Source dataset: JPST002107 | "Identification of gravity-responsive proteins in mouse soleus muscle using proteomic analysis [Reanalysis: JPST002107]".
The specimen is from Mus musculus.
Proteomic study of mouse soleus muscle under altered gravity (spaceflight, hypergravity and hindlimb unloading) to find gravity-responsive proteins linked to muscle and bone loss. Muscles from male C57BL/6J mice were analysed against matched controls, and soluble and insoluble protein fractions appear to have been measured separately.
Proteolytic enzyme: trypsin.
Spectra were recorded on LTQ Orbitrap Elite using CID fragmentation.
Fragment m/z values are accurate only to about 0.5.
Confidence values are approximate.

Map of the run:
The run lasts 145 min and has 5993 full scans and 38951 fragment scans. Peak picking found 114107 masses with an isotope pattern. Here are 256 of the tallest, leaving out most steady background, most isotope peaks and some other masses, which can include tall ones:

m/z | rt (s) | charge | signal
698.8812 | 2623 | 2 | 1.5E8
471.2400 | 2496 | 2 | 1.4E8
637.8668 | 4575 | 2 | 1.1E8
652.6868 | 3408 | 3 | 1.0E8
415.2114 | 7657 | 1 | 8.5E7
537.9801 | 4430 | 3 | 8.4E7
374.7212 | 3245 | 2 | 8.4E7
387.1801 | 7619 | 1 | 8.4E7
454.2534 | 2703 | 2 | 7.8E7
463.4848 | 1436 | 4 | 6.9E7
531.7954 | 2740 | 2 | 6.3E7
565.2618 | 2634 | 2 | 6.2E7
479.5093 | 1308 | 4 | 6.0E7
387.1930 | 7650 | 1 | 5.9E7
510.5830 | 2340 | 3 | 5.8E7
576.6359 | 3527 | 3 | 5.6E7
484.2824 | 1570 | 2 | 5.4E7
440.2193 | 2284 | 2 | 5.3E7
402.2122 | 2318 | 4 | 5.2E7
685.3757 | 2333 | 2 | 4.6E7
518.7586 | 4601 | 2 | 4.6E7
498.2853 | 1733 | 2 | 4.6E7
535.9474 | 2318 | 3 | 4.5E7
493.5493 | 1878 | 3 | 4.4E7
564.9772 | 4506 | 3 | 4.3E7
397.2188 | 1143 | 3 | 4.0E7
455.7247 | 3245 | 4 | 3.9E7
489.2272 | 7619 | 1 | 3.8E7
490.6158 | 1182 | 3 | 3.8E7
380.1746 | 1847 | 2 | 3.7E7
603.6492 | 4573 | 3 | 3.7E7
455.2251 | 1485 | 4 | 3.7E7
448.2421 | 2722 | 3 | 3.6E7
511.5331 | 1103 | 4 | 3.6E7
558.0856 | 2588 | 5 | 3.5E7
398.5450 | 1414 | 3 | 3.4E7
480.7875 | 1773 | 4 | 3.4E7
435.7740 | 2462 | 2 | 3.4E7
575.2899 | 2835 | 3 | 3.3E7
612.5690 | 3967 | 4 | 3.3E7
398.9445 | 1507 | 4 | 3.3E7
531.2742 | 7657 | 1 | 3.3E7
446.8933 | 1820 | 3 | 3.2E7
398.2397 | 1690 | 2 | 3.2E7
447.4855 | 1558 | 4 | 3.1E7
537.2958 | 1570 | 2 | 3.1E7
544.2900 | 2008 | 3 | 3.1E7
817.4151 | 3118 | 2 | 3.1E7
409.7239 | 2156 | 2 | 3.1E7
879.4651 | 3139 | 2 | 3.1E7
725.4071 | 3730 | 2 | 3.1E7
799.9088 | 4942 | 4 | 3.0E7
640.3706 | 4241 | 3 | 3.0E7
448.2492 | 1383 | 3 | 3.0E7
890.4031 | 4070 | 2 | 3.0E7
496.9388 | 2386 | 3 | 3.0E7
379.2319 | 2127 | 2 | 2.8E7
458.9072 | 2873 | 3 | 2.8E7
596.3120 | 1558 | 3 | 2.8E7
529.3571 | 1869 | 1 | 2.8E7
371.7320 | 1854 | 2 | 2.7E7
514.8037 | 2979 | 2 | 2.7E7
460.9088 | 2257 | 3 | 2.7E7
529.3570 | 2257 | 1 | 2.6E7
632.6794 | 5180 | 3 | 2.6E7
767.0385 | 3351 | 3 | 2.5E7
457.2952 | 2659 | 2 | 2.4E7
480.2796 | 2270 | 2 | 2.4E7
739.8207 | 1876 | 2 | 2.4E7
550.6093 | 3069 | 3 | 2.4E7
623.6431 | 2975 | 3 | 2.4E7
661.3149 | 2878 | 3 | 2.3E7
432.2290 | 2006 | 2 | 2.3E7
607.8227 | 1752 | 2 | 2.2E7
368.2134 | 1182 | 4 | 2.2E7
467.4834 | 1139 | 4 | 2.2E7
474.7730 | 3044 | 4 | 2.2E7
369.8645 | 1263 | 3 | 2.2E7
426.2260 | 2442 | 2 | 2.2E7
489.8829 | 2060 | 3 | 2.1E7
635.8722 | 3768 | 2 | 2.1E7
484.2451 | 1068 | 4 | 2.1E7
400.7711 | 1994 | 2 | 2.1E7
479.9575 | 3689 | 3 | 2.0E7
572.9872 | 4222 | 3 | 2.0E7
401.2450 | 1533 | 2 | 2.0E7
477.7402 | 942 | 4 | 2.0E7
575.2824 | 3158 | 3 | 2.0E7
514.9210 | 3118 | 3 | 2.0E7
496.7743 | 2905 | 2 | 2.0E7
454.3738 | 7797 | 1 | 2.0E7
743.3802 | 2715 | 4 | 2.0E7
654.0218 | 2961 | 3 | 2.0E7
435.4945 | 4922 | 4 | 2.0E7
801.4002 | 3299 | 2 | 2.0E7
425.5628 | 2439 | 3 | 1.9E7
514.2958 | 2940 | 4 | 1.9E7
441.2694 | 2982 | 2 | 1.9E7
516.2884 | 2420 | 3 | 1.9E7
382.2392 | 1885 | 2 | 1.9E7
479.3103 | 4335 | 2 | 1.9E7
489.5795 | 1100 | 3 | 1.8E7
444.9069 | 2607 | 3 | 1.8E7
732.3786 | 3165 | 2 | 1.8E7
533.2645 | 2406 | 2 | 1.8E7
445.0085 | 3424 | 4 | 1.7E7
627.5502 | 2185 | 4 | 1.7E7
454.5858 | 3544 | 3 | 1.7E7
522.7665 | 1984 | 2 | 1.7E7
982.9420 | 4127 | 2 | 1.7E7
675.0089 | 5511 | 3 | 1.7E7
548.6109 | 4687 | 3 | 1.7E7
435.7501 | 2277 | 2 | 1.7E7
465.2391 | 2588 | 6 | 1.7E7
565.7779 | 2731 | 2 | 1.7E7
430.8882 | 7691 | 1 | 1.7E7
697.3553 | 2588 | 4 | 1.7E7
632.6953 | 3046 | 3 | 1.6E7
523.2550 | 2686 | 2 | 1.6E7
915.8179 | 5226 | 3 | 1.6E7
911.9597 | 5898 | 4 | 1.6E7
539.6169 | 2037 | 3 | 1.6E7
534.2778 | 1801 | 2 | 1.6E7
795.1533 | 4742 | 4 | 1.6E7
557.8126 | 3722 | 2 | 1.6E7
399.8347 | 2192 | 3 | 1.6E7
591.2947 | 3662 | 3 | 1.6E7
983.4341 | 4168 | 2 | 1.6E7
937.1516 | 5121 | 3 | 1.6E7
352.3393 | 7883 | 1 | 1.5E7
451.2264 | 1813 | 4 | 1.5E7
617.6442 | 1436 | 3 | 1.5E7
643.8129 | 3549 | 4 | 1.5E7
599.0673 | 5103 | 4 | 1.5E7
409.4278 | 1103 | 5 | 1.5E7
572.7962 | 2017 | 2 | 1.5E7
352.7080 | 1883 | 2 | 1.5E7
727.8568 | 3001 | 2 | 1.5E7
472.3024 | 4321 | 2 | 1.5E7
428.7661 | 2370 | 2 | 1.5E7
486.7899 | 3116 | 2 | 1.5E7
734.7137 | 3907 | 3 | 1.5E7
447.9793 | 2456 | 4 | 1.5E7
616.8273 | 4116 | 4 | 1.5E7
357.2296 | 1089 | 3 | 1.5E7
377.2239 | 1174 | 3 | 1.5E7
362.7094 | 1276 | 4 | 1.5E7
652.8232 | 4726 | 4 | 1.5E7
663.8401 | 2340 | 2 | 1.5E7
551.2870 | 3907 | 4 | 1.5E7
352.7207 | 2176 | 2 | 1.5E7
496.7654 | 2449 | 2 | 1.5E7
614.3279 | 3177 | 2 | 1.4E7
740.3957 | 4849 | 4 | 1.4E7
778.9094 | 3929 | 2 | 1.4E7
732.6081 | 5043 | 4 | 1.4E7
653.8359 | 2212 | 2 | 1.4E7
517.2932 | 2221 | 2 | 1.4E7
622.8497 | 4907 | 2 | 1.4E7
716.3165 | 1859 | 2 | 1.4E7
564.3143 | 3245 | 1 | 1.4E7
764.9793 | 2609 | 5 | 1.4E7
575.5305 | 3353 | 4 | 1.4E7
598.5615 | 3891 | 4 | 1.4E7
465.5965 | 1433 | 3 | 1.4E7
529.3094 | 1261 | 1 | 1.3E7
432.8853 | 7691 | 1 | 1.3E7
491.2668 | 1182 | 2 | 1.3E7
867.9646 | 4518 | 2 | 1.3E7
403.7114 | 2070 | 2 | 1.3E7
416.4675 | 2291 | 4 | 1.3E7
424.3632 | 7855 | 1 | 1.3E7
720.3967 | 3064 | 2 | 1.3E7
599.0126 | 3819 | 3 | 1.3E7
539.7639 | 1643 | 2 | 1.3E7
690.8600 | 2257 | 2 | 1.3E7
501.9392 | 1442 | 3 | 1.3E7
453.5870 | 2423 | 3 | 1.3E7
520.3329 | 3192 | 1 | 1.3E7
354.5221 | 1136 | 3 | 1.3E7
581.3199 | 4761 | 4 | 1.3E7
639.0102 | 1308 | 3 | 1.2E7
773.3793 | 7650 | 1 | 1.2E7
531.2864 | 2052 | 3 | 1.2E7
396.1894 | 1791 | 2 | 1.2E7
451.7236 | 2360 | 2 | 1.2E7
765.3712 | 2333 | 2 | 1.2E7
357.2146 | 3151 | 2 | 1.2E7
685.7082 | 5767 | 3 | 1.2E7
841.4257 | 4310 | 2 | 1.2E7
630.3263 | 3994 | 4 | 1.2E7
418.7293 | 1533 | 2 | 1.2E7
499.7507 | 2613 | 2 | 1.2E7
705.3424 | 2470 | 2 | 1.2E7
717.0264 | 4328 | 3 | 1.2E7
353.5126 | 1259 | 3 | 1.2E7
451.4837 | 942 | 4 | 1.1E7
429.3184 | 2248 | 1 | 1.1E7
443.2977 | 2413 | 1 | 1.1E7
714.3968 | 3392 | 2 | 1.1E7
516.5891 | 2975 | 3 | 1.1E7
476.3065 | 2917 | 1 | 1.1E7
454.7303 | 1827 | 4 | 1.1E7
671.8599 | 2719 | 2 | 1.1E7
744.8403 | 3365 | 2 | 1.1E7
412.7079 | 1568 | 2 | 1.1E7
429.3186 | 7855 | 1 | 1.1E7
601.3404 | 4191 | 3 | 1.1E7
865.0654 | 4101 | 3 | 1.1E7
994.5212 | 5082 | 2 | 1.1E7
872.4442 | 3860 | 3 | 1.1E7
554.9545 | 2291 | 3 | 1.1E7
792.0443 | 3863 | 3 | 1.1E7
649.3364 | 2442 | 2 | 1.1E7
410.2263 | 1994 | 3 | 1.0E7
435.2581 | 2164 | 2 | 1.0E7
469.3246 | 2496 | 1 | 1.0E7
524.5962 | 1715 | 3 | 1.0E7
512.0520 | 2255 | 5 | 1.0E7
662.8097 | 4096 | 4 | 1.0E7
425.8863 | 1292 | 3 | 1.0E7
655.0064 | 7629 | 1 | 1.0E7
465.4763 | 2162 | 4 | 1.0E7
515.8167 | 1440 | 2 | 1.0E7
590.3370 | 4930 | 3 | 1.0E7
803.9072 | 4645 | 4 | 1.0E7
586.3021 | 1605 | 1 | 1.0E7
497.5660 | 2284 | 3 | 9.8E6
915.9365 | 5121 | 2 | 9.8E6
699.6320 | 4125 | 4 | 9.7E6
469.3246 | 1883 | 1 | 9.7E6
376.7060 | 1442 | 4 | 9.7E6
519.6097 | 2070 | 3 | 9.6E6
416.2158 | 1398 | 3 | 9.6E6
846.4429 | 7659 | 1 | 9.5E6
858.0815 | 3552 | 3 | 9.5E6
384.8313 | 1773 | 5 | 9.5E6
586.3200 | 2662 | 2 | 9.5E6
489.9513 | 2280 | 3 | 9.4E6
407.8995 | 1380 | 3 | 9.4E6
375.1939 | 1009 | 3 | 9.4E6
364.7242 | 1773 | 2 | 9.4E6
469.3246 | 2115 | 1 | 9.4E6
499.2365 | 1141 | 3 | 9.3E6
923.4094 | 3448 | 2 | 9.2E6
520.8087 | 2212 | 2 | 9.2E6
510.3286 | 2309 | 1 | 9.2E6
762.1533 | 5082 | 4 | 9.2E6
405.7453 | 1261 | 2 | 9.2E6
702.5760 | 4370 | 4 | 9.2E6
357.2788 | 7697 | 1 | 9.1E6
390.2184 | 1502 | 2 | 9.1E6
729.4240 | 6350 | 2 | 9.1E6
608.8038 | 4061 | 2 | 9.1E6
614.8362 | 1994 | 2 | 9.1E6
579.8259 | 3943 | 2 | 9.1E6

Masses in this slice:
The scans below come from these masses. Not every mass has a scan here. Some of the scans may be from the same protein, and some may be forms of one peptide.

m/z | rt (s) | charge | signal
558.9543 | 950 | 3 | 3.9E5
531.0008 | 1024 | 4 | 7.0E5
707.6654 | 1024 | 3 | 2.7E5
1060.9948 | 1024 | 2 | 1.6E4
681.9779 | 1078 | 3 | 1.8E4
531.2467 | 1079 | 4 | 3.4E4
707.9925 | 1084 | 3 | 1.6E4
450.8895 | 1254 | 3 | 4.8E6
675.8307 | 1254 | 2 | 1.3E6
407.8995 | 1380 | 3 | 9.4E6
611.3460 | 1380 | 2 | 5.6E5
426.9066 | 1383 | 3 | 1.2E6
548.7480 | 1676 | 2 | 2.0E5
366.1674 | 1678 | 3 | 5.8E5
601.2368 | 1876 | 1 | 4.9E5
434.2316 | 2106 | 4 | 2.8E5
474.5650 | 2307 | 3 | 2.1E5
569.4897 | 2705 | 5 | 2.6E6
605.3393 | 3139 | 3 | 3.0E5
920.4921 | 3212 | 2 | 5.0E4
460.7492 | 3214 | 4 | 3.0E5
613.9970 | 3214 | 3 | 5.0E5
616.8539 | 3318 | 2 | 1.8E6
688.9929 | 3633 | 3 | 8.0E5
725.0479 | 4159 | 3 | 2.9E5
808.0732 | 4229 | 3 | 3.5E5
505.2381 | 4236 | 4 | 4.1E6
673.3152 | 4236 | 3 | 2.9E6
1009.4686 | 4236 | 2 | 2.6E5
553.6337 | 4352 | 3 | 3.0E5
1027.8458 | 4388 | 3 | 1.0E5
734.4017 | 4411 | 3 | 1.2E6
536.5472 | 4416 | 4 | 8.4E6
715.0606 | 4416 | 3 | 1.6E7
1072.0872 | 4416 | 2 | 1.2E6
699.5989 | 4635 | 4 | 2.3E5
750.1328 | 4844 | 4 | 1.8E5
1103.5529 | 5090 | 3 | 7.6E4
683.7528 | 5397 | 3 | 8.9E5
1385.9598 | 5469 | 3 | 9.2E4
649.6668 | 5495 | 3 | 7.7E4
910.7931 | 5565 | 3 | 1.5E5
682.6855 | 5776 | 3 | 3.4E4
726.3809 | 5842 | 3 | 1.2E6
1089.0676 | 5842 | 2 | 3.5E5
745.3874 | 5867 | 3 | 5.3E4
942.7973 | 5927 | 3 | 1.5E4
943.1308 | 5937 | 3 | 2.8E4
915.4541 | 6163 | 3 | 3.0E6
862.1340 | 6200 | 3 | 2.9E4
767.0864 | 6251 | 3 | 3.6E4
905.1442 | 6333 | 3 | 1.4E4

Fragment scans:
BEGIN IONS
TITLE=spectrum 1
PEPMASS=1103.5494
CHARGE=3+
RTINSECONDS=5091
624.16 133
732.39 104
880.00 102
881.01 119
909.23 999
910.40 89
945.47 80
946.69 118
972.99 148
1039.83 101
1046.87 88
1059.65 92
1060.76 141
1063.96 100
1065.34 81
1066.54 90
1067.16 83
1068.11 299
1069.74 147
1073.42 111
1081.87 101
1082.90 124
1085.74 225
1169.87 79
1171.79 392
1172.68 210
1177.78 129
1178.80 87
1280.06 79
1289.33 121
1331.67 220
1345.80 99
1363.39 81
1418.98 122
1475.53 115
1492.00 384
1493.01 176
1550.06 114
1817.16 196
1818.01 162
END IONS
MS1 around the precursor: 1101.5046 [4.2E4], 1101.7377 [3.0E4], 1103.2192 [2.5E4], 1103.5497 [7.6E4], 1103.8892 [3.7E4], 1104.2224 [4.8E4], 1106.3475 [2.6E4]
Possible peptides:
* AFPSHLENPLASVQPGLMSC(+57.02)PQTLSNTSPVK at M+1 | speculative, 35%
* AFPSHLENPLASVQ(+0.98)PGLMSC(+57.02)PQTLSNTSPVK | speculative, 30%
* AFPSHLEN(+0.98)PLASVQPGLMSC(+57.02)PQTLSNTSPVK | speculative, 15%
Assignments (top candidate): 909.23 -> y17^2, 1171.79 -> y11, 1492.00 -> b14, 1331.67 -> y12, 1172.68 -> y11 iso1, 1817.16 -> y17, 1493.01 -> b14 iso1, 1818.01 -> y17 iso1, 972.99 -> y18^2, 1177.78 -> b11, 1418.98 -> y13, 946.69 -> y9, 1550.06 -> y14, 732.39 -> y7, 880.00 -> b17^2, 1345.80 -> b13-H2O, 1178.80 -> b11 iso1, 945.47 -> b18^2, 1280.06 -> b24-H2O^2

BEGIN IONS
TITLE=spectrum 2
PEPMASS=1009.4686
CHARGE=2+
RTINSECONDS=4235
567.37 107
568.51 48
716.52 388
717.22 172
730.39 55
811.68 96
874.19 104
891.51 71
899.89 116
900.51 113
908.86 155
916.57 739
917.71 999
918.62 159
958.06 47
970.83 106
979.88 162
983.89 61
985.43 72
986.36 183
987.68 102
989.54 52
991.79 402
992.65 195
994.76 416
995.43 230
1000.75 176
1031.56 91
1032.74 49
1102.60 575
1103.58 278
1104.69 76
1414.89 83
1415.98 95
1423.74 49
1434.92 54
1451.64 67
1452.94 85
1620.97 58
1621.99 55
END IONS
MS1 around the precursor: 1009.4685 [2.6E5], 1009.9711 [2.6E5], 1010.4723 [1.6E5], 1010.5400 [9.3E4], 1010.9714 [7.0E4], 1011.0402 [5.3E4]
Possible peptides:
* SPSWEPFRDWYPAHSR | good, 90%
Assignments: 917.71 -> y14^2, 916.57 -> y7, 1102.60 -> b9, 716.52 -> y11^2, 1103.58 -> b9 iso1, 1000.75 -> prec-H2O^2, 567.37 -> y5, 874.19 -> y13^2, 987.68 -> b8, 1031.56 -> y8, 1451.64 -> b11, 730.39 -> y6, 1032.74 -> y8 iso1, 1423.74 -> a11, 568.51 -> y5 iso1

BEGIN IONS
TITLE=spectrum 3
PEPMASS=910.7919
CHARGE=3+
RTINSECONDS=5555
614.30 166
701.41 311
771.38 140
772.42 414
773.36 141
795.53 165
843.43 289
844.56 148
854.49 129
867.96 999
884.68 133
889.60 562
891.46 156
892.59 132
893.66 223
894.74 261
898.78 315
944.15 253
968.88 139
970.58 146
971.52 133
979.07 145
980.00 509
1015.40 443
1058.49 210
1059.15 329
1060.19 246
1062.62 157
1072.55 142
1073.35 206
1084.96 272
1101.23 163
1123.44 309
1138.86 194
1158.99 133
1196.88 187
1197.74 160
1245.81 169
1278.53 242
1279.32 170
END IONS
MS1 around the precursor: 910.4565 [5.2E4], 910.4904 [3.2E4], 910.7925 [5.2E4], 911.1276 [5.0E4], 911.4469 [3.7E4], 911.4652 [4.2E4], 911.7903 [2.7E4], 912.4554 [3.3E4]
Possible peptides:
* TAIQAAGYPDK(+58.01)VVIGMDVAASEFYR | speculative, 30%
Assignments: 980.00 -> b19^2, 1015.40 -> b20^2, 772.42 -> y6, 1059.15 -> b21^2, 701.41 -> y5, 1123.44 -> y20^2 or b22^2, 843.43 -> y7, 1278.53 -> b24^2, 614.30 -> y4, 844.56 -> y7 iso1, 773.36 -> y6 iso1, 1158.99 -> y21^2

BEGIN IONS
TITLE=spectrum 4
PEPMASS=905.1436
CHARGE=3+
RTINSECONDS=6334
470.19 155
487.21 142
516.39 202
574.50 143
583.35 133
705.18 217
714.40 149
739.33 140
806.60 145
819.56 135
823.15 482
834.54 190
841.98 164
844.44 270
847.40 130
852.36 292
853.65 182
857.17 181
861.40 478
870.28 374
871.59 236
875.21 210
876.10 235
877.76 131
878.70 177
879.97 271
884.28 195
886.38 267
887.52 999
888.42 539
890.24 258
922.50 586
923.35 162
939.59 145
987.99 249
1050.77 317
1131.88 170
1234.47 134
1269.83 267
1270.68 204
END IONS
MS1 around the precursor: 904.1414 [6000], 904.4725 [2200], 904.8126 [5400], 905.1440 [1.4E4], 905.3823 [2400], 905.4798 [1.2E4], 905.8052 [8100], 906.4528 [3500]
Possible peptides:
* NPAETLLLSEPLN(+0.98)GDLLGQYSQLAR | tentative, 45%
* NPAETLLLSEPLNGDLLGQYSQLAR at M+1 | speculative, 35%
Assignments (top candidate): 887.52 -> b17-H2O^2 or y16^2, 922.50 -> y8, 823.15 -> y15^2, 852.36 -> b8, 987.99 -> y18^2, 834.54 -> b8-H2O, 923.35 -> y8 iso1, 470.19 -> y4-NH3 or b9^2, 939.59 -> b9, 574.50 -> y5, 487.21 -> y4, 739.33 -> b7, 847.40 -> y7-H2O

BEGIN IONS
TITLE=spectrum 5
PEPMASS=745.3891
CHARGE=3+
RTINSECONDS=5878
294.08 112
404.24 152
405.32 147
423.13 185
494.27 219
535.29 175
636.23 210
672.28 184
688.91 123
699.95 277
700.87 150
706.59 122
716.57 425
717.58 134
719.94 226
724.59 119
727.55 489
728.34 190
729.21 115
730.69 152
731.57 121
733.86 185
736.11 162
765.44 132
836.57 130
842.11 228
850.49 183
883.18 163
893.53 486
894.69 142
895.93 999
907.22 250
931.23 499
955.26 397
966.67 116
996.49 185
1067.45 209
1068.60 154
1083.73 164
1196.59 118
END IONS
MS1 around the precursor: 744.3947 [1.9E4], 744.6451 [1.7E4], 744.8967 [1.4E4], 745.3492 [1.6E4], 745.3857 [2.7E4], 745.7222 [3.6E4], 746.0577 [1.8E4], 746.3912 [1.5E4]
Possible peptides:
* (+57.02)-IGQPTLLLYVDAGAETMTQR | speculative, 30%
Assignments: 931.23 -> y17-H2O^2, 727.55 -> y13^2, 893.53 -> b8 or y8, 699.95 -> b13^2, 907.22 -> b17-H2O^2, 636.23 -> y5 or b11^2, 850.49 -> b16^2, 535.29 -> y4, 404.24 -> y3, 765.44 -> y6, 966.67 -> b18^2

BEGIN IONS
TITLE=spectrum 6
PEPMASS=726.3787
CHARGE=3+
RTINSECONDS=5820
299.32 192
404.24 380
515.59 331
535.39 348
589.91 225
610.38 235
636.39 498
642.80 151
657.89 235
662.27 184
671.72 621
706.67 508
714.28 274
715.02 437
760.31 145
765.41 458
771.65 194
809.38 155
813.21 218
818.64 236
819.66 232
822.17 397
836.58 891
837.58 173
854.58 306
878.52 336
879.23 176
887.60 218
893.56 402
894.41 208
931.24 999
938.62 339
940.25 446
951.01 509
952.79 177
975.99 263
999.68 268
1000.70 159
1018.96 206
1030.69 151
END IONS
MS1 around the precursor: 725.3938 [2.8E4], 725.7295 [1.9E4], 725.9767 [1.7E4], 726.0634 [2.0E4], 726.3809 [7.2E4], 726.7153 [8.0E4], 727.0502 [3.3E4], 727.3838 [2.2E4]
Possible peptides:
* IGQPTLLLYVDAGAETMTQR | good, 90%
Assignments: 836.58 -> b8 or y7, 671.72 -> b13^2 or y12^2, 636.39 -> y5, 765.41 -> y6, 940.25 -> y17^2, 893.56 -> y8, 822.17 -> b16^2, 404.24 -> y3, 535.39 -> y4, 878.52 -> b17-H2O^2, 999.68 -> b9, 818.64 -> b8-H2O, 610.38 -> b6, 589.91 -> y11^2, 887.60 -> b17^2, 813.21 -> b16-H2O^2, 894.41 -> y8 iso1, 771.65 -> b15^2, 299.32 -> b3, 1000.70 -> b9 iso1, 642.80 -> b12^2

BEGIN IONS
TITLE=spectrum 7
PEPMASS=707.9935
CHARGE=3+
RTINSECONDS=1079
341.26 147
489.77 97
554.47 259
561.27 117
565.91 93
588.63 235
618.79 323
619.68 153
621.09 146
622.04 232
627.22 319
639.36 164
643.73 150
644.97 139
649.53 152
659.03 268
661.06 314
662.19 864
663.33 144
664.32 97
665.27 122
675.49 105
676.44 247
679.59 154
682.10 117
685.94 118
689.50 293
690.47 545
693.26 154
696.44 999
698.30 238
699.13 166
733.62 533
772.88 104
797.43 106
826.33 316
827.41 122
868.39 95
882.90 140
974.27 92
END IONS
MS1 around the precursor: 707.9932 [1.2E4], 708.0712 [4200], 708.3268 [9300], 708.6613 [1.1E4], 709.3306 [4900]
Possible peptides:
* QDDLGKGGN(+0.98)EESTKTGNAGSR | good, 95%
Assignments: 662.19 -> y7, 733.62 -> y15^2, 618.79 -> y12^2, 627.22 -> y19^3, 826.33 -> y17^2, 554.47 -> y11^2, 676.44 -> y13^2, 639.36 -> b6-H2O, 663.33 -> y7 iso1, 882.90 -> y18^2, 561.27 -> y6, 797.43 -> y16^2, 489.77 -> y10^2, 868.39 -> b9-H2O

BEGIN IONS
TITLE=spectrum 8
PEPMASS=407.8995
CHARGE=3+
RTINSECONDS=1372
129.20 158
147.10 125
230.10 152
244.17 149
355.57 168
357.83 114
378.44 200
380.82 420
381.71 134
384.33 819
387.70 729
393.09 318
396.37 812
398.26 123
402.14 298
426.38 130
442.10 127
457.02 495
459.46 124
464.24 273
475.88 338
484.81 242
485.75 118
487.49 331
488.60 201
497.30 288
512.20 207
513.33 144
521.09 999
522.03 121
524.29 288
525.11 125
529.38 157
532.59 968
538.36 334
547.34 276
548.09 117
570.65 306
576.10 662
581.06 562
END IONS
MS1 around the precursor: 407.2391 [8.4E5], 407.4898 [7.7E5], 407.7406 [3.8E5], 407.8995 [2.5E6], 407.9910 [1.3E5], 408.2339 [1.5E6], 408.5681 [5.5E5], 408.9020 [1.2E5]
Possible peptides:
* ASIKKGEDFVK | firm, 99%
Assignments: 532.59 -> y9^2, 384.33 -> y10^3, 576.10 -> y10^2, 475.88 -> y8^2, 538.36 -> b10^2, 393.09 -> y3, 402.14 -> prec-H2O^3, 129.20 -> y1-H2O, 244.17 -> a3, 147.10 -> y1, 357.83 -> b7^2

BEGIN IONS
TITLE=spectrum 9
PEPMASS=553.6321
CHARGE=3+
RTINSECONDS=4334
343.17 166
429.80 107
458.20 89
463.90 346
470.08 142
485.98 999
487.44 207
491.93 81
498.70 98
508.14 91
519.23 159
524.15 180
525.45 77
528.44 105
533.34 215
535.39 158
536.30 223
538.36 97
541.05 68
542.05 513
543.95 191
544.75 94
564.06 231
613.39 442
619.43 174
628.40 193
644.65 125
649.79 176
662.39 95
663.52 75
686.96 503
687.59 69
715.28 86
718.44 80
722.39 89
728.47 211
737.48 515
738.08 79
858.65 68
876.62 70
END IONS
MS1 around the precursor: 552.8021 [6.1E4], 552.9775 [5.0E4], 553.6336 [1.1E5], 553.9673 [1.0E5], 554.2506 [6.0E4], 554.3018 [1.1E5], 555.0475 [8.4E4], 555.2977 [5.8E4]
Possible peptides:
* ANTFVAELK(+57.02)GLDPAR | fair, 70%
Assignments: 737.48 -> y13^2, 686.96 -> y12^2, 613.39 -> y11^2, 463.90 -> y8^2, 564.06 -> y10^2, 533.34 -> b5, 628.40 -> y6, 343.17 -> y3, 528.44 -> y9^2, 458.20 -> y4

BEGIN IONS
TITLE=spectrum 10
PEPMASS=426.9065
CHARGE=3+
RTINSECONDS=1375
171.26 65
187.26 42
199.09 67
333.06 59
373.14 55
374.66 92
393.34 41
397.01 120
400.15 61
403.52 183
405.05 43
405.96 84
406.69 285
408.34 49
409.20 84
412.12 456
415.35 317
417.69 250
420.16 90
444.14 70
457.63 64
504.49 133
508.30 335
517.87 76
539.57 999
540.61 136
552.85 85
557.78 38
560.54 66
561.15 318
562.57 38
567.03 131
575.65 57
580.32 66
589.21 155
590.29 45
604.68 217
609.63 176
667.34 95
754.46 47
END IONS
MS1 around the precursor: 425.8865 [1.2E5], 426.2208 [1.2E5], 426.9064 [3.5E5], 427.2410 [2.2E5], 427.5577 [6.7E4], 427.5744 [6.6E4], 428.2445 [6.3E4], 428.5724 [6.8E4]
Possible peptides:
* ASIKK(+57.02)GEDFVK | tentative, 45%
* ASIK(+57.02)KGEDFVK | speculative, 30%
* ASIKKGE(+57.02)DFVK | speculative, 10%
Assignments (top candidate): 508.30 -> y4, 561.15 -> y9^2, 604.68 -> y10^2, 403.52 -> y10^3, 504.49 -> y8^2, 567.03 -> b10^2, 400.15 -> b4, 754.46 -> b7-NH3, 393.34 -> y3

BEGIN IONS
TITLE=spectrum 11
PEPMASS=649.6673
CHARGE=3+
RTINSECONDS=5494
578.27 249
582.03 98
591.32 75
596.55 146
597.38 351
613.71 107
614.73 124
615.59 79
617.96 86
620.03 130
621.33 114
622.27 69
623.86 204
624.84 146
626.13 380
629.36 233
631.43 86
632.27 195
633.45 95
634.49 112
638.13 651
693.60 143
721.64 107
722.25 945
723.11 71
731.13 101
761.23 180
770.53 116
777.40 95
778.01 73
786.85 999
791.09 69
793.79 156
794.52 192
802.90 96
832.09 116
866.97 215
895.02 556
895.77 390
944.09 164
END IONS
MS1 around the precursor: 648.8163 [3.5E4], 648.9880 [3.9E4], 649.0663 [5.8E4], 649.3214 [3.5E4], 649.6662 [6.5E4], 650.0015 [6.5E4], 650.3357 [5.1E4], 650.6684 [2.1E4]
Possible peptides:
* ASGC(+57.02)EGEDVVTLLKEAIR | good, 90%
Assignments: 786.85 -> y14^2, 722.25 -> y13^2, 895.02 -> y16^2, 626.13 -> y17^3, 597.38 -> y16^3, 693.60 -> y12^2

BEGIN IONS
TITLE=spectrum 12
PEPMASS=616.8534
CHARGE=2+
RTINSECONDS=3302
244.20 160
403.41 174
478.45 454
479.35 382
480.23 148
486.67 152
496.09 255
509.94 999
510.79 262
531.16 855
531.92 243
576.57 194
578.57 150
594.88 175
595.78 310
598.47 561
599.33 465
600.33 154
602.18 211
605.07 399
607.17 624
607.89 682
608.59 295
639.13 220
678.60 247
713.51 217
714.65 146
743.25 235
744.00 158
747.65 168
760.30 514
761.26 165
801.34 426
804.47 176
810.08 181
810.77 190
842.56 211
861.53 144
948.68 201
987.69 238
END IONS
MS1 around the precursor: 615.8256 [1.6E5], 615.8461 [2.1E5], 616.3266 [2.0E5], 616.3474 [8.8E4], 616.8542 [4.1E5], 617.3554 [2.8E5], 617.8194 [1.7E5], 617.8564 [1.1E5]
Possible peptides: unassigned

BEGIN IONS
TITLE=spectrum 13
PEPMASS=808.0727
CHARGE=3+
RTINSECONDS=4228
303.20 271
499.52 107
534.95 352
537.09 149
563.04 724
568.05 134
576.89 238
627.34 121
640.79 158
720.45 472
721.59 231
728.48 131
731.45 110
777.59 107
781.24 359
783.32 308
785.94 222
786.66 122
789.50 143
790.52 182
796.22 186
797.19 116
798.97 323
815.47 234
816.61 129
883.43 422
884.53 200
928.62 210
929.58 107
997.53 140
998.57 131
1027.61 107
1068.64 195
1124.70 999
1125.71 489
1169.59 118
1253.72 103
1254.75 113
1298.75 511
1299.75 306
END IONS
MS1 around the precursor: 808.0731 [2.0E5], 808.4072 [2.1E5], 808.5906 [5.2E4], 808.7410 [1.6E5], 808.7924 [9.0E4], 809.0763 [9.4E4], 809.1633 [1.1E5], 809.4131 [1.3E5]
Possible peptides:
* (+57.02)-RLETYYNATEPVISFYDKR | fair, 70%
Assignments: 1124.70 -> y9 or b18^2, 563.04 -> y9^2, 1298.75 -> b10, 720.45 -> b5, 883.43 -> b6, 534.95 -> b8^2, 1299.75 -> b10 iso1, 303.20 -> y2, 815.47 -> y6, 721.59 -> b5 iso1, 928.62 -> y7, 884.53 -> b6 iso1, 1068.64 -> b8, 640.79 -> b10-H2O^2, 997.53 -> b7, 728.48 -> y5, 816.61 -> y6 iso1, 627.34 -> y10^2, 1169.59 -> b9, 499.52 -> b7^2, 1027.61 -> y8, 929.58 -> y7 iso1, 1253.72 -> y10

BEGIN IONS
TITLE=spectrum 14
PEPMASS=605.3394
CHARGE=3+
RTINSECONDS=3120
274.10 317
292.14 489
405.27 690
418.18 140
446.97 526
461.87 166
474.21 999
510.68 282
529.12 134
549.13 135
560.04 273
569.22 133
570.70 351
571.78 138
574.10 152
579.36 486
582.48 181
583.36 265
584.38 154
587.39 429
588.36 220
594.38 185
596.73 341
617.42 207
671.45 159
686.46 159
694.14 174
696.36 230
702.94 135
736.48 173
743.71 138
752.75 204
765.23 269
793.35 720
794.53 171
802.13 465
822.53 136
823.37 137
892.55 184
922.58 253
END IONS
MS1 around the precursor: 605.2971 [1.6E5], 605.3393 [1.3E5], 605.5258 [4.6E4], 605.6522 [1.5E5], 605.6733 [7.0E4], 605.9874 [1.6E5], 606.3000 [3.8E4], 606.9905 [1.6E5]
Possible peptides:
* GLDPARVNVPVIGGH(+57.02)AGK | speculative, 30%
Assignments: 446.97 -> y9^2, 292.14 -> y6^2, 510.68 -> b10^2 or y15^3, 560.04 -> b11^2, 765.23 -> y15^2, 583.36 -> y6, 922.58 -> b9, 696.36 -> y7, 892.55 -> y9, 461.87 -> b9^2, 823.37 -> b8, 822.53 -> y16^2

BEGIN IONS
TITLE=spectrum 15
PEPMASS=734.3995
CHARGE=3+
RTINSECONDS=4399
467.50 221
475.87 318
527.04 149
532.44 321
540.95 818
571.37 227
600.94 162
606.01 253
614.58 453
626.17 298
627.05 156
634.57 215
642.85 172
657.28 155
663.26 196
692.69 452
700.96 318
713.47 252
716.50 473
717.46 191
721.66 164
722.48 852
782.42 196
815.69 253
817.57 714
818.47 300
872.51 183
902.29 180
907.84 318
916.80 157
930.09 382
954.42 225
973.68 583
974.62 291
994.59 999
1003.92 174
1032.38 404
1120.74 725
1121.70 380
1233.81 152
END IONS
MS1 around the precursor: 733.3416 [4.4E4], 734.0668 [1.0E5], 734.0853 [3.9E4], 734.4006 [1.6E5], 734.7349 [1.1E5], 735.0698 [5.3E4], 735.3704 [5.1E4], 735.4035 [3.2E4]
Possible peptides:
* HGVYNPNK(+58.01)IFGVTTLDIVR | fair, 75%
Assignments: 1120.74 -> y10, 817.57 -> y7, 973.68 -> y9, 716.50 -> y6, 1121.70 -> y10 iso1, 532.44 -> b9-H2O^2, 907.84 -> b16^2, 818.47 -> y7 iso1, 974.62 -> y9 iso1, 606.01 -> b10-H2O^2 or b16^3, 571.37 -> b5, 954.42 -> y16^2, 634.57 -> b11-H2O^2, 782.42 -> b7, 717.46 -> y6 iso1, 1233.81 -> y11

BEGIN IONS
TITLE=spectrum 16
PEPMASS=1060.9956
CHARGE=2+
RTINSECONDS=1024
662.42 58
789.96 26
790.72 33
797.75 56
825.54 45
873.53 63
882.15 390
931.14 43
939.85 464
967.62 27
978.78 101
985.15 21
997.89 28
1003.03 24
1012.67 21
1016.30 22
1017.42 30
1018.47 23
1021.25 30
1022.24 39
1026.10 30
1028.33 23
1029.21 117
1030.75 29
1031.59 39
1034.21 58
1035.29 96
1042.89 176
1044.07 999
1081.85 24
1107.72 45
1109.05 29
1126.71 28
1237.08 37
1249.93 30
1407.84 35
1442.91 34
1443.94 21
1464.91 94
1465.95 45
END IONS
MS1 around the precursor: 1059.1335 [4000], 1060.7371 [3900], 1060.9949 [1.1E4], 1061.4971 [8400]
Possible peptides:
* QDDLGKGGNEESTKTGNAGSR | firm, 99%
Assignments: 939.85 -> y19^2, 882.15 -> y18^2, 978.78 -> y10, 1464.91 -> y15, 662.42 -> y7, 1107.72 -> y11, 1465.95 -> y15 iso1, 1407.84 -> y14, 1442.91 -> b14-NH3, 790.72 -> y8, 1126.71 -> b11-NH3, 1443.94 -> b14-NH3 iso1

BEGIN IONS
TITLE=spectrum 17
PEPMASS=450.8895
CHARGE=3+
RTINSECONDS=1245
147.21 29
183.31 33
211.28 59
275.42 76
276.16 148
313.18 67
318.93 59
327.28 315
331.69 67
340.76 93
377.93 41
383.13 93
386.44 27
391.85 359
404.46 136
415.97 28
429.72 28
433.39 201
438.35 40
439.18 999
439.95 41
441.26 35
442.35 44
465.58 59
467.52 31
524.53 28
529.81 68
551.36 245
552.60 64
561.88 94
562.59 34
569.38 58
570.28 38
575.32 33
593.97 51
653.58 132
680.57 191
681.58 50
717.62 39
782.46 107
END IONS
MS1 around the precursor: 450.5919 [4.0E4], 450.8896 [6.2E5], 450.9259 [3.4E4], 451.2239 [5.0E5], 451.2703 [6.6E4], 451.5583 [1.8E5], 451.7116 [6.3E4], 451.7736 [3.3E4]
Possible peptides:
* EVKQGEEFEQK | firm, 99%
Assignments: 391.85 -> b7-H2O^2, 327.28 -> b6-H2O^2, 551.36 -> y4, 680.57 -> y5, 404.46 -> y3, 653.58 -> b6-H2O, 782.46 -> b7-H2O, 561.88 -> y9^2, 340.76 -> y5^2, 275.42 -> y2, 211.28 -> b2-H2O, 681.58 -> y5 iso1, 467.52 -> b4-H2O, 147.21 -> y1, 524.53 -> b5-H2O, 386.44 -> y3-H2O

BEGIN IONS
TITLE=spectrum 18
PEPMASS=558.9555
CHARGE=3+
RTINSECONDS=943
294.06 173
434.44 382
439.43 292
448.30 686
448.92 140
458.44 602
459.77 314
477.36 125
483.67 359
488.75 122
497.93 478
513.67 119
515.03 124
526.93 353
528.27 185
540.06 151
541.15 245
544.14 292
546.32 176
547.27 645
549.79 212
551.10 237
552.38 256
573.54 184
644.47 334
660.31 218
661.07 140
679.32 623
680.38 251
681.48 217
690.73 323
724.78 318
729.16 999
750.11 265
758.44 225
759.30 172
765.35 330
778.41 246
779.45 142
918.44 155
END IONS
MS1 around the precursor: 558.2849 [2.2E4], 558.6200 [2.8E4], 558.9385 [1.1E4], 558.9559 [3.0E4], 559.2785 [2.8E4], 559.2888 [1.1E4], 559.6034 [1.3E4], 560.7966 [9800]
Possible peptides:
* TRTTAGGNREENIQK | good, 90%
Assignments: 458.44 -> b9^2, 644.47 -> b12^2, 765.35 -> b14^2, 544.14 -> y9^2

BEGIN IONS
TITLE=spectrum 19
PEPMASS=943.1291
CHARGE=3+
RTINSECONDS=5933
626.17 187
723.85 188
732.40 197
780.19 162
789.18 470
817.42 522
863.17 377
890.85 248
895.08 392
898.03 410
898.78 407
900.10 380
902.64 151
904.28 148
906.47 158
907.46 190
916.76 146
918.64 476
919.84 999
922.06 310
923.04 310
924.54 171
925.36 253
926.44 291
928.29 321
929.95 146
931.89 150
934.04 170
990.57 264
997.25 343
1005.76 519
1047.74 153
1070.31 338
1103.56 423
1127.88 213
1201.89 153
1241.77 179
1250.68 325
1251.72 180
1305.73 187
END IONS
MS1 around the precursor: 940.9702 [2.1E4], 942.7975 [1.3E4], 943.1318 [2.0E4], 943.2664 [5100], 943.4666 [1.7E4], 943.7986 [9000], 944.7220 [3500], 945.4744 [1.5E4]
Possible peptides:
* SGPFGQLFRPDNFIFGQTGAGNNWAK at M+1 | fair, 70%
* SGPFGQLFRPDN(+0.98)FIFGQTGAGNNWAK | speculative, 15%
Assignments (top candidate): 817.42 -> y8, 1005.76 -> b18^2, 918.64 -> y9 or y17^2, 789.18 -> b14^2, 1103.56 -> y11, 895.08 -> y24^3, 997.25 -> y18^2, 1250.68 -> y12, 990.57 -> b9, 890.85 -> b16^2, 732.40 -> b13^2, 1251.72 -> y12 iso1, 780.19 -> b14-H2O^2

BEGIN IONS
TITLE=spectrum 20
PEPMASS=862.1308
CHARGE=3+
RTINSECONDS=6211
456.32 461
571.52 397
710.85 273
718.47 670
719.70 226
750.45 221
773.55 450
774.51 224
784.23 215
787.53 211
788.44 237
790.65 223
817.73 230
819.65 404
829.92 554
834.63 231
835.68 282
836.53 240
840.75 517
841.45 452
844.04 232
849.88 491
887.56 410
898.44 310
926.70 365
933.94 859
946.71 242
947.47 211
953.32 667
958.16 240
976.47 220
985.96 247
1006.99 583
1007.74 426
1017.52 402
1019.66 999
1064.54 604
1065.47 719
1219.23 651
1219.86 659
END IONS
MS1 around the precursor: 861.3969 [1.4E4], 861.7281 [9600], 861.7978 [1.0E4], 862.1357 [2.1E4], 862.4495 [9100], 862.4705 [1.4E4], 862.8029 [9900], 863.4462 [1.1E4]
Possible peptides: unidentified

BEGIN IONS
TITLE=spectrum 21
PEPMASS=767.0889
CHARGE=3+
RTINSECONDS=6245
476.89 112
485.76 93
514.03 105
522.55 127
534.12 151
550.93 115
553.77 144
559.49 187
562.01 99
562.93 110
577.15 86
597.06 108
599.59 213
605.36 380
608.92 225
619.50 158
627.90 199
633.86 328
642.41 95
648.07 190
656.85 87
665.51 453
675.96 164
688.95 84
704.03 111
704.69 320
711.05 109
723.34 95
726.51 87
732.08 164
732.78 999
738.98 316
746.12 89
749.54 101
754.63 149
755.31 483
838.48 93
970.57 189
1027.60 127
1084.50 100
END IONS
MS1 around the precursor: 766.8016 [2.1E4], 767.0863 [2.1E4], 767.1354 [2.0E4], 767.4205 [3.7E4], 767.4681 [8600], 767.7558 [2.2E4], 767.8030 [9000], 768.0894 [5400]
Possible peptides:
* HIADLAGNPDLVLPVPAFNVIN | tentative, 50%
Assignments: 665.51 -> b13^2, 608.92 -> b12^2, 970.57 -> y9, 559.49 -> b11^2, 1027.60 -> b20^2, 1084.50 -> b21^2, 838.48 -> b17-H2O^2

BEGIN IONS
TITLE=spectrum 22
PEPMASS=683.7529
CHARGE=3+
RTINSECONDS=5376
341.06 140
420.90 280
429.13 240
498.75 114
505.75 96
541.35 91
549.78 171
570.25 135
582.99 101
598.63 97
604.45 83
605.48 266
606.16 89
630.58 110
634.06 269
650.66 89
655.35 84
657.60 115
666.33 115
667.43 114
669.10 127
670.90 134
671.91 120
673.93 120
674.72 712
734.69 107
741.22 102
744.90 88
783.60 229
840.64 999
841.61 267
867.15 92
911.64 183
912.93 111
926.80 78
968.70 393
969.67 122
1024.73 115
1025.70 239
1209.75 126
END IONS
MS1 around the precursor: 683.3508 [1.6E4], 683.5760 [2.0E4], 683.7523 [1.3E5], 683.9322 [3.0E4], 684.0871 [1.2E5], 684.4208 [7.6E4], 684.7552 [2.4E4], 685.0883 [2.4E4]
Possible peptides: not identified

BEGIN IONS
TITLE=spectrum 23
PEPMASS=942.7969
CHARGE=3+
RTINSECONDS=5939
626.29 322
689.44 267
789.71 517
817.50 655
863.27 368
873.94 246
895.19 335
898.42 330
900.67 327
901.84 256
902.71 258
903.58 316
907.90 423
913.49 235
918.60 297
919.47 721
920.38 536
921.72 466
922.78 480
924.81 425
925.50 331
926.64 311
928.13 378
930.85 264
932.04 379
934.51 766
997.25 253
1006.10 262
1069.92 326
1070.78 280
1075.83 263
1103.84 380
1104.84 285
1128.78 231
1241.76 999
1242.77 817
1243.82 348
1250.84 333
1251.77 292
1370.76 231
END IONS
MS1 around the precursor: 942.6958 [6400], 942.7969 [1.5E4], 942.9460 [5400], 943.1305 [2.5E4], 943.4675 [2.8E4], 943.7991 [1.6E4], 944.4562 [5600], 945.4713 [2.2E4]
Possible peptides:
* SGPFGQLFRPDNFIFGQTGAGNNWAK | good, 90%
Assignments: 817.50 -> y8, 1103.84 -> y11, 895.19 -> y24^3, 1250.84 -> y12, 1069.92 -> b20^2, 918.60 -> y9, 1251.77 -> y12 iso1, 1104.84 -> y11 iso1, 689.44 -> y6

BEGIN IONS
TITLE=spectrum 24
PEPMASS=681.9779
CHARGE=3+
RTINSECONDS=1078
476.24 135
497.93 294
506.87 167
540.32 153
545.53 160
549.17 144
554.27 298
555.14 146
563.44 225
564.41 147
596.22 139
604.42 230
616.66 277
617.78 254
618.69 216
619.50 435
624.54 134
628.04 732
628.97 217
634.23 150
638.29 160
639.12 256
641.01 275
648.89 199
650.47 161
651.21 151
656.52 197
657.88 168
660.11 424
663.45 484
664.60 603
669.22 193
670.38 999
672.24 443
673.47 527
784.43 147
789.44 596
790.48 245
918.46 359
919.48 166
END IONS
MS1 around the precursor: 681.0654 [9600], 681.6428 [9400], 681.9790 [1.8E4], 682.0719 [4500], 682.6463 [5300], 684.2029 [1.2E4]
Possible peptides:
* EESRSHGDNLEGQQEATR at M+1 | good, 85%
Assignments: 628.04 -> b11^2, 789.44 -> y7, 918.46 -> y8, 790.48 -> y7 iso1, 604.42 -> y5, 563.44 -> b10^2, 656.52 -> b12^2, 506.87 -> b9^2, 919.48 -> y8 iso1, 784.43 -> b14^2, 476.24 -> y4

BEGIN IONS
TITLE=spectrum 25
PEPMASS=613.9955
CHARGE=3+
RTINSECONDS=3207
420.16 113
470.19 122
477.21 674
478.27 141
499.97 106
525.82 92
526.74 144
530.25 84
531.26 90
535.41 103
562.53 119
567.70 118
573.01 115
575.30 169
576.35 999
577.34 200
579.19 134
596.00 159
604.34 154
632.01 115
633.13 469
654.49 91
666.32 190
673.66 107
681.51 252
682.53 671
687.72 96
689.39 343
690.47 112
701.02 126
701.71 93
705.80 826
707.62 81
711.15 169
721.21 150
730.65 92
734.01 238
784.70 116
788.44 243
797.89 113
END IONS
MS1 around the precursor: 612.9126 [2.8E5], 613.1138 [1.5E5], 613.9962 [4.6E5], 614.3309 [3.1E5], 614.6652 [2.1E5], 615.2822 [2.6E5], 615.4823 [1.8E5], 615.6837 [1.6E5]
Possible peptides:
* MDKAQIHDLVLVGGSTR | firm, 99%
Assignments: 576.35 -> y6 or b10^2, 477.21 -> y5, 682.53 -> b12^2, 633.13 -> b11^2, 689.39 -> y7, 788.44 -> y8, 711.15 -> b13^2, 526.74 -> b9^2, 478.27 -> y5 iso1, 470.19 -> b8^2, 420.16 -> y4, 690.47 -> y7 iso1

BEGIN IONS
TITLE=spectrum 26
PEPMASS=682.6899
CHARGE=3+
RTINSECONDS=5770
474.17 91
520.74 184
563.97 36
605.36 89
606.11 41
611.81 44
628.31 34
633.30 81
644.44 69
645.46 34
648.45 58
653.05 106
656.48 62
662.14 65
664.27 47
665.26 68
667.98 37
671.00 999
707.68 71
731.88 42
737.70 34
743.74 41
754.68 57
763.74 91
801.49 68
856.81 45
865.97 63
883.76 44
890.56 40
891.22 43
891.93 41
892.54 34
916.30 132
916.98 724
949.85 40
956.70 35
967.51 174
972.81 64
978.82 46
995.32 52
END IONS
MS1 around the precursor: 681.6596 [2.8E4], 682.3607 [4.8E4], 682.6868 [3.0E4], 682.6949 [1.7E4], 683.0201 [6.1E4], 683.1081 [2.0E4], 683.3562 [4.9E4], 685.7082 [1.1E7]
Possible peptides:
* DFASVLTN(+0.98)ASPQAVNLLER | speculative, 30%
* DFASVLTNASPQ(+0.98)AVNLLER | speculative, 5%
* DFASVLTNASPQAVN(+0.98)LLER | speculative, 5%
Assignments (top candidate): 520.74 -> y9^2, 763.74 -> y14^2, 605.36 -> a6, 633.30 -> b6, 644.44 -> y5, 563.97 -> y10^2, 645.46 -> y5 iso1

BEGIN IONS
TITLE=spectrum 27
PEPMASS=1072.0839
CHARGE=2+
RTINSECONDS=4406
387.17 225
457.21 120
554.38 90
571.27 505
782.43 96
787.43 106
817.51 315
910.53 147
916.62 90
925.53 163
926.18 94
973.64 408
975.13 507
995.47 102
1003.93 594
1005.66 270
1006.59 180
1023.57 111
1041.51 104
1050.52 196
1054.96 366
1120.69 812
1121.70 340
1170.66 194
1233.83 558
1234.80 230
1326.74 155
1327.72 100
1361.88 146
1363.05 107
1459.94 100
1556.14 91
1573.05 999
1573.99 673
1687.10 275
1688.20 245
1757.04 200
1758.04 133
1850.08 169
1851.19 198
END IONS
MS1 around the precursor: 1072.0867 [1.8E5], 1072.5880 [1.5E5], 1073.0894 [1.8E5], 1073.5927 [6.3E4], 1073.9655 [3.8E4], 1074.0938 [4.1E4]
Possible peptides:
* HGVYNPNKIFGVTTLDIVR | firm, 99%
Assignments: 1573.05 -> y14, 1120.69 -> y10, 1573.99 -> y14 iso1, 1003.93 -> y18^2, 1233.83 -> y11, 975.13 -> y17^2, 571.27 -> b5, 973.64 -> y9, 1121.70 -> y10 iso1, 817.51 -> y7, 1687.10 -> y15, 1005.66 -> b9-H2O, 1688.20 -> y15 iso1, 1234.80 -> y11 iso1, 387.17 -> y3, 1757.04 -> b16, 1851.19 -> y16 iso1, 1170.66 -> b10, 1850.08 -> y16, 925.53 -> y16^2, 1326.74 -> b12, 910.53 -> b8, 1361.88 -> y12, 1758.04 -> b16 iso1, 457.21 -> b4, 1023.57 -> b9, 1363.05 -> y12 iso1, 787.43 -> y14^2, 1327.72 -> b12 iso1, 782.43 -> b7, 916.62 -> y8, 554.38 -> b5-NH3

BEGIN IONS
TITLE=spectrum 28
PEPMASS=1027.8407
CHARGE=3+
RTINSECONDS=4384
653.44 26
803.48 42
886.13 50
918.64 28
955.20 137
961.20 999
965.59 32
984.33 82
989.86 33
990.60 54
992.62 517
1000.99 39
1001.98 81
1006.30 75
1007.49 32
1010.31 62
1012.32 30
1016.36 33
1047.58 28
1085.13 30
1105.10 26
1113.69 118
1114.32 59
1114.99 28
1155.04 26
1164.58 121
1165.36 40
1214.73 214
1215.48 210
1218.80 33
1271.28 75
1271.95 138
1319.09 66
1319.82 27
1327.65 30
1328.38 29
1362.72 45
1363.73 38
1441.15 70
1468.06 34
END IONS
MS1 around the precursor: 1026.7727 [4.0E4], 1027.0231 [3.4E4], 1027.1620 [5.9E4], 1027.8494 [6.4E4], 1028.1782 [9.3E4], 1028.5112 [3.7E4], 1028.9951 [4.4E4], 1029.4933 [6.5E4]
Possible peptides:
* LSPELLTTGSFETKDVSDIEDDKDGIQK at M+1 | tentative, 40%
Assignments: 961.20 -> b18^2, 1214.73 -> y22^2, 955.20 -> y26-H2O^3 or y26-NH3^3, 1113.69 -> y20^2, 1271.28 -> y23^2, 1362.72 -> y12, 803.48 -> y7, 1363.73 -> y12 iso1, 1327.65 -> y24^2, 1085.13 -> y19^2, 1047.58 -> y9, 918.64 -> y8, 653.44 -> b6

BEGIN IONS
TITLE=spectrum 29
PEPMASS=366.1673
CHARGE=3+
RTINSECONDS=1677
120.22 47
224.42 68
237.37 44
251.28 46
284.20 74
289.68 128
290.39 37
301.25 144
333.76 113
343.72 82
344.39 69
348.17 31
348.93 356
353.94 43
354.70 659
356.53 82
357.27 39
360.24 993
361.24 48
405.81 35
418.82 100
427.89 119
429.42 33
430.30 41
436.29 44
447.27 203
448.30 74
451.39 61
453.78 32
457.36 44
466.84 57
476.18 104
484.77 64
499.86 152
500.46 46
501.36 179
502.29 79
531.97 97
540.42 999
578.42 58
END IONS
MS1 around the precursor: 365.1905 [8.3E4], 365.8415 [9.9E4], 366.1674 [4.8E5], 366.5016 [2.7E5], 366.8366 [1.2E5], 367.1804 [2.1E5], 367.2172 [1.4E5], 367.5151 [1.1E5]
Possible peptides:
* QNEFMYHK | firm, 99%
Assignments: 360.24 -> prec-H2O^3, 447.27 -> y3, 289.68 -> y4^2, 427.89 -> y6^2, 418.82 -> y6-H2O^2, 448.30 -> y3 iso1, 284.20 -> y2, 484.77 -> y7^2, 578.42 -> y4, 120.22 -> imm. F

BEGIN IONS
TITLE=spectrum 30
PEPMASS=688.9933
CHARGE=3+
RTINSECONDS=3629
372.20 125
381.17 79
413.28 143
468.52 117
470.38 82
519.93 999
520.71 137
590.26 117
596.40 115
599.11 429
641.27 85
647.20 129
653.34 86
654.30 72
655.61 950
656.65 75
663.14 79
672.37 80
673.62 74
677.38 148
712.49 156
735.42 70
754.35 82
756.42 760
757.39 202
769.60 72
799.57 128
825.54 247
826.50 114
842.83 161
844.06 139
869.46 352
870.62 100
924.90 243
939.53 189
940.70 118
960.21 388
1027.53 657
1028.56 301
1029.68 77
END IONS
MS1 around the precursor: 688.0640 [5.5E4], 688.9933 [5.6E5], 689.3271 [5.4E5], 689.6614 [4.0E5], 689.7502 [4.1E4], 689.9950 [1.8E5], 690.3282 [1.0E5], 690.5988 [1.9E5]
Possible peptides: unidentified

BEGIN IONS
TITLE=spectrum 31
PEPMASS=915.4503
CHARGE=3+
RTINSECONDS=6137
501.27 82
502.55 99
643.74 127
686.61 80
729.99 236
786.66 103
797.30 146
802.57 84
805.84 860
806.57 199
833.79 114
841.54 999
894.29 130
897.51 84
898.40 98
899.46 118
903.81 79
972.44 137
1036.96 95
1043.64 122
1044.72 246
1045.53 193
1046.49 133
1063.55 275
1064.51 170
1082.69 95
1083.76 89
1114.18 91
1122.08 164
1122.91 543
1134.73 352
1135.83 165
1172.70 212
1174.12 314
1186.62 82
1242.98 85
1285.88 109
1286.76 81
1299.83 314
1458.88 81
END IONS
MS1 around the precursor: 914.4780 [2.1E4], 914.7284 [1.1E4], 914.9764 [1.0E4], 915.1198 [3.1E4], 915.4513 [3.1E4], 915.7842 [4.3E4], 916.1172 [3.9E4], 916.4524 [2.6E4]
Possible peptides:
* DATNVGDEGGFAPN(+0.98)ILENNEALELLK | speculative, 35%
* DATNVGDEGGFAPNILEN(+0.98)NEALELLK | speculative, 20%
* DATNVGDEGGFAPNILENN(+0.98)EALELLK | speculative, 20%
Assignments (top candidate): 841.54 -> y15^2, 805.84 -> y14^2, 1122.91 -> y21^2, 1134.73 -> b12, 1299.83 -> b25^2, 1063.55 -> b11, 1172.70 -> y10, 1064.51 -> b11 iso1, 1135.83 -> b12 iso1, 1122.08 -> b22^2, 972.44 -> y18^2, 643.74 -> y11^2, 1043.64 -> y9, 899.46 -> b10-NH3 or b18-H2O^2, 1285.88 -> y11, 502.55 -> y4, 898.40 -> b10-H2O, 1036.96 -> y19^2, 1186.62 -> b23^2, 501.27 -> b5, 1286.76 -> y11 iso1, 686.61 -> y6

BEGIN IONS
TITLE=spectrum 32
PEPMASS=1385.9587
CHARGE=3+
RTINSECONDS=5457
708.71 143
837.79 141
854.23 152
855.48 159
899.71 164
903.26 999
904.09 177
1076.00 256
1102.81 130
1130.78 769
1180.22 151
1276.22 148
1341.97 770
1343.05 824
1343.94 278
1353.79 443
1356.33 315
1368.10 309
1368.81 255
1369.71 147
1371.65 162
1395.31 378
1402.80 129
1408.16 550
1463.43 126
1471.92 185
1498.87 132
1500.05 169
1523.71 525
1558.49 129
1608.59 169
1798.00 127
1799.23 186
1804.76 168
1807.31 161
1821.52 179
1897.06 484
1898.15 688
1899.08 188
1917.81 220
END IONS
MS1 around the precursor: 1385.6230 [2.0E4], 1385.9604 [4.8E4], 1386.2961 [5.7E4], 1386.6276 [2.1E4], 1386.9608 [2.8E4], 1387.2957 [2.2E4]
Possible peptides:
* LGLGIDEDEVTAEEPSAAVPDEIPPLEGDEDASR(+0.98)M(+15.99)EEVD | speculative, 20%
* LGLGIDEDEVTAEEPSAAVPDEIPPLEGDEDASRM(+15.99)EEVD at M+1 | speculative, 10%
Assignments (top candidate): 1343.05 -> y25^2 or b13, 1130.78 -> y20^2, 1898.15 -> b36^2, 1897.06 -> b19, 1471.92 -> b14, 899.71 -> b18^2, 1180.22 -> y21^2, 1498.87 -> y13, 1558.49 -> y29^2, 1798.00 -> b18, 1463.43 -> y27-H2O^2

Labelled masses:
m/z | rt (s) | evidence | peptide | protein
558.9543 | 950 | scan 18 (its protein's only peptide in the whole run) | TRTTAGGNREENIQK | Atad5 (rests on one peptide)
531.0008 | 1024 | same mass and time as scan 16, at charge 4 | QDDLGKGGNEESTKTGNAGSR | Sod1
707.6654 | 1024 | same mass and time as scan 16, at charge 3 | QDDLGKGGNEESTKTGNAGSR | Sod1
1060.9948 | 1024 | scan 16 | QDDLGKGGNEESTKTGNAGSR | Sod1
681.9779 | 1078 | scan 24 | EESRSHGDNLEGQQEATR at M+1 | Tacc2
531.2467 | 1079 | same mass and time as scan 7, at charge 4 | QDDLGKGGN(+0.98)EESTKTGNAGSR | Sod1
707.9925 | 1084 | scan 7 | QDDLGKGGN(+0.98)EESTKTGNAGSR | Sod1
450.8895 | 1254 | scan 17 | EVKQGEEFEQK | Ak1
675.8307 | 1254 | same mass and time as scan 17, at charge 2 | EVKQGEEFEQK | Ak1
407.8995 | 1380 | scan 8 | ASIKKGEDFVK | Mdh2
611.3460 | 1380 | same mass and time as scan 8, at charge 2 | ASIKKGEDFVK | Mdh2
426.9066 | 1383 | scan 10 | ASIKK(+57.02)GEDFVK (site uncertain) | Mdh2
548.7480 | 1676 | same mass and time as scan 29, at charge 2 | QNEFMYHK | Smyd1
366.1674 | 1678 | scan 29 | QNEFMYHK | Smyd1
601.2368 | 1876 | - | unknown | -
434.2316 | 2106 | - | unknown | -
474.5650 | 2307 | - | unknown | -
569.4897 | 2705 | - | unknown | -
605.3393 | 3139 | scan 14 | GLDPARVNVPVIGGH(+57.02)AGK (only a guess) | Mdh2, if the peptide is right
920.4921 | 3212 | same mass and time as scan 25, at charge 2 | MDKAQIHDLVLVGGSTR | Hspa1a (or a close relative)
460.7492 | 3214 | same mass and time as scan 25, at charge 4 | MDKAQIHDLVLVGGSTR | Hspa1a (or a close relative)
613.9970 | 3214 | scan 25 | MDKAQIHDLVLVGGSTR | Hspa1a (or a close relative)
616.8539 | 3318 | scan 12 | unknown | -
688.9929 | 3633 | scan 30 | unknown | -
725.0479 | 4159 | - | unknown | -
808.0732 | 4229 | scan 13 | (+57.02)-RLETYYNATEPVISFYDKR (uncertain) | Ak1, if the peptide is right
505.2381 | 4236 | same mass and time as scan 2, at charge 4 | SPSWEPFRDWYPAHSR | Hspb1
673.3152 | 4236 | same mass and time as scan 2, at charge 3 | SPSWEPFRDWYPAHSR | Hspb1
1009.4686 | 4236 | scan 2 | SPSWEPFRDWYPAHSR | Hspb1
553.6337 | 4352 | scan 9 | ANTFVAELK(+57.02)GLDPAR (uncertain) | Mdh2, if the peptide is right
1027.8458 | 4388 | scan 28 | LSPELLTTGSFETKDVSDIEDDKDGIQK at M+1 (only a guess) | Hk2, if the peptide is right
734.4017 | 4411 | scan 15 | HGVYNPNK(+58.01)IFGVTTLDIVR (uncertain) | Mdh2, if the peptide is right
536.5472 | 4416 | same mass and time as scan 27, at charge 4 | HGVYNPNKIFGVTTLDIVR | Mdh2
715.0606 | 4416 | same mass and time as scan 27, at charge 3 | HGVYNPNKIFGVTTLDIVR | Mdh2
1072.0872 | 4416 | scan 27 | HGVYNPNKIFGVTTLDIVR | Mdh2
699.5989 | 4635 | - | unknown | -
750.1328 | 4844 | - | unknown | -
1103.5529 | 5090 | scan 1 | AFPSHLENPLASVQPGLMSC(+57.02)PQTLSNTSPVK at M+1 (only a guess) | Naca, if the peptide is right
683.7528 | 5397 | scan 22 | unknown | -
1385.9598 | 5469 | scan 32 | LGLGIDEDEVTAEEPSAAVPDEIPPLEGDEDASR(+0.98)M(+15.99)EEVD (only a guess) | Hsp90ab1, if the peptide is right
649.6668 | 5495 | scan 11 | ASGC(+57.02)EGEDVVTLLKEAIR | Hk2
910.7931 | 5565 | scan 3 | TAIQAAGYPDK(+58.01)VVIGMDVAASEFYR (only a guess) | Eno3, if the peptide is right
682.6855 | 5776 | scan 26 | DFASVLTN(+0.98)ASPQAVNLLER (only a guess) | Mapk12, if the peptide is right
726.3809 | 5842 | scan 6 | IGQPTLLLYVDAGAETMTQR | Ak1
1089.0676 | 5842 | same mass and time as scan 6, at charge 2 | IGQPTLLLYVDAGAETMTQR | Ak1
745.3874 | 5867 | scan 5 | (+57.02)-IGQPTLLLYVDAGAETMTQR (only a guess) | Ak1, if the peptide is right
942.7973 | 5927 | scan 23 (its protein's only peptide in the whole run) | SGPFGQLFRPDNFIFGQTGAGNNWAK | Tubb6 (rests on one peptide)
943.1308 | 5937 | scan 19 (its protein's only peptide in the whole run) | SGPFGQLFRPDNFIFGQTGAGNNWAK at M+1 (modification uncertain) | Tubb6 (rests on one peptide)
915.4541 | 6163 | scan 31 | DATNVGDEGGFAPN(+0.98)ILENNEALELLK (only a guess) | Eno3, if the peptide is right
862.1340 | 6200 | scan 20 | unknown | -
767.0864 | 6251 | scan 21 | HIADLAGNPDLVLPVPAFNVIN (uncertain) | Eno3, if the peptide is right
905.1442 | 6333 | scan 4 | NPAETLLLSEPLN(+0.98)GDLLGQYSQLAR (only a guess) | Nit1, if the peptide is right

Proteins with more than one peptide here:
- Scans 6 and 17: 2 peptides of Adenylate kinase isoenzyme 1 (Ak1, Q9R0Y5). These scans cover residues 98-128 of its 194 residues. Scans 5 and 13 may belong here too.
- Scans 8, 10 and 27: 2 peptides of Malate dehydrogenase, mitochondrial (Mdh2, P08249). These scans cover residues 158-176 and 325-335 of its 338 residues. Scans 9, 14 and 15 may belong here too.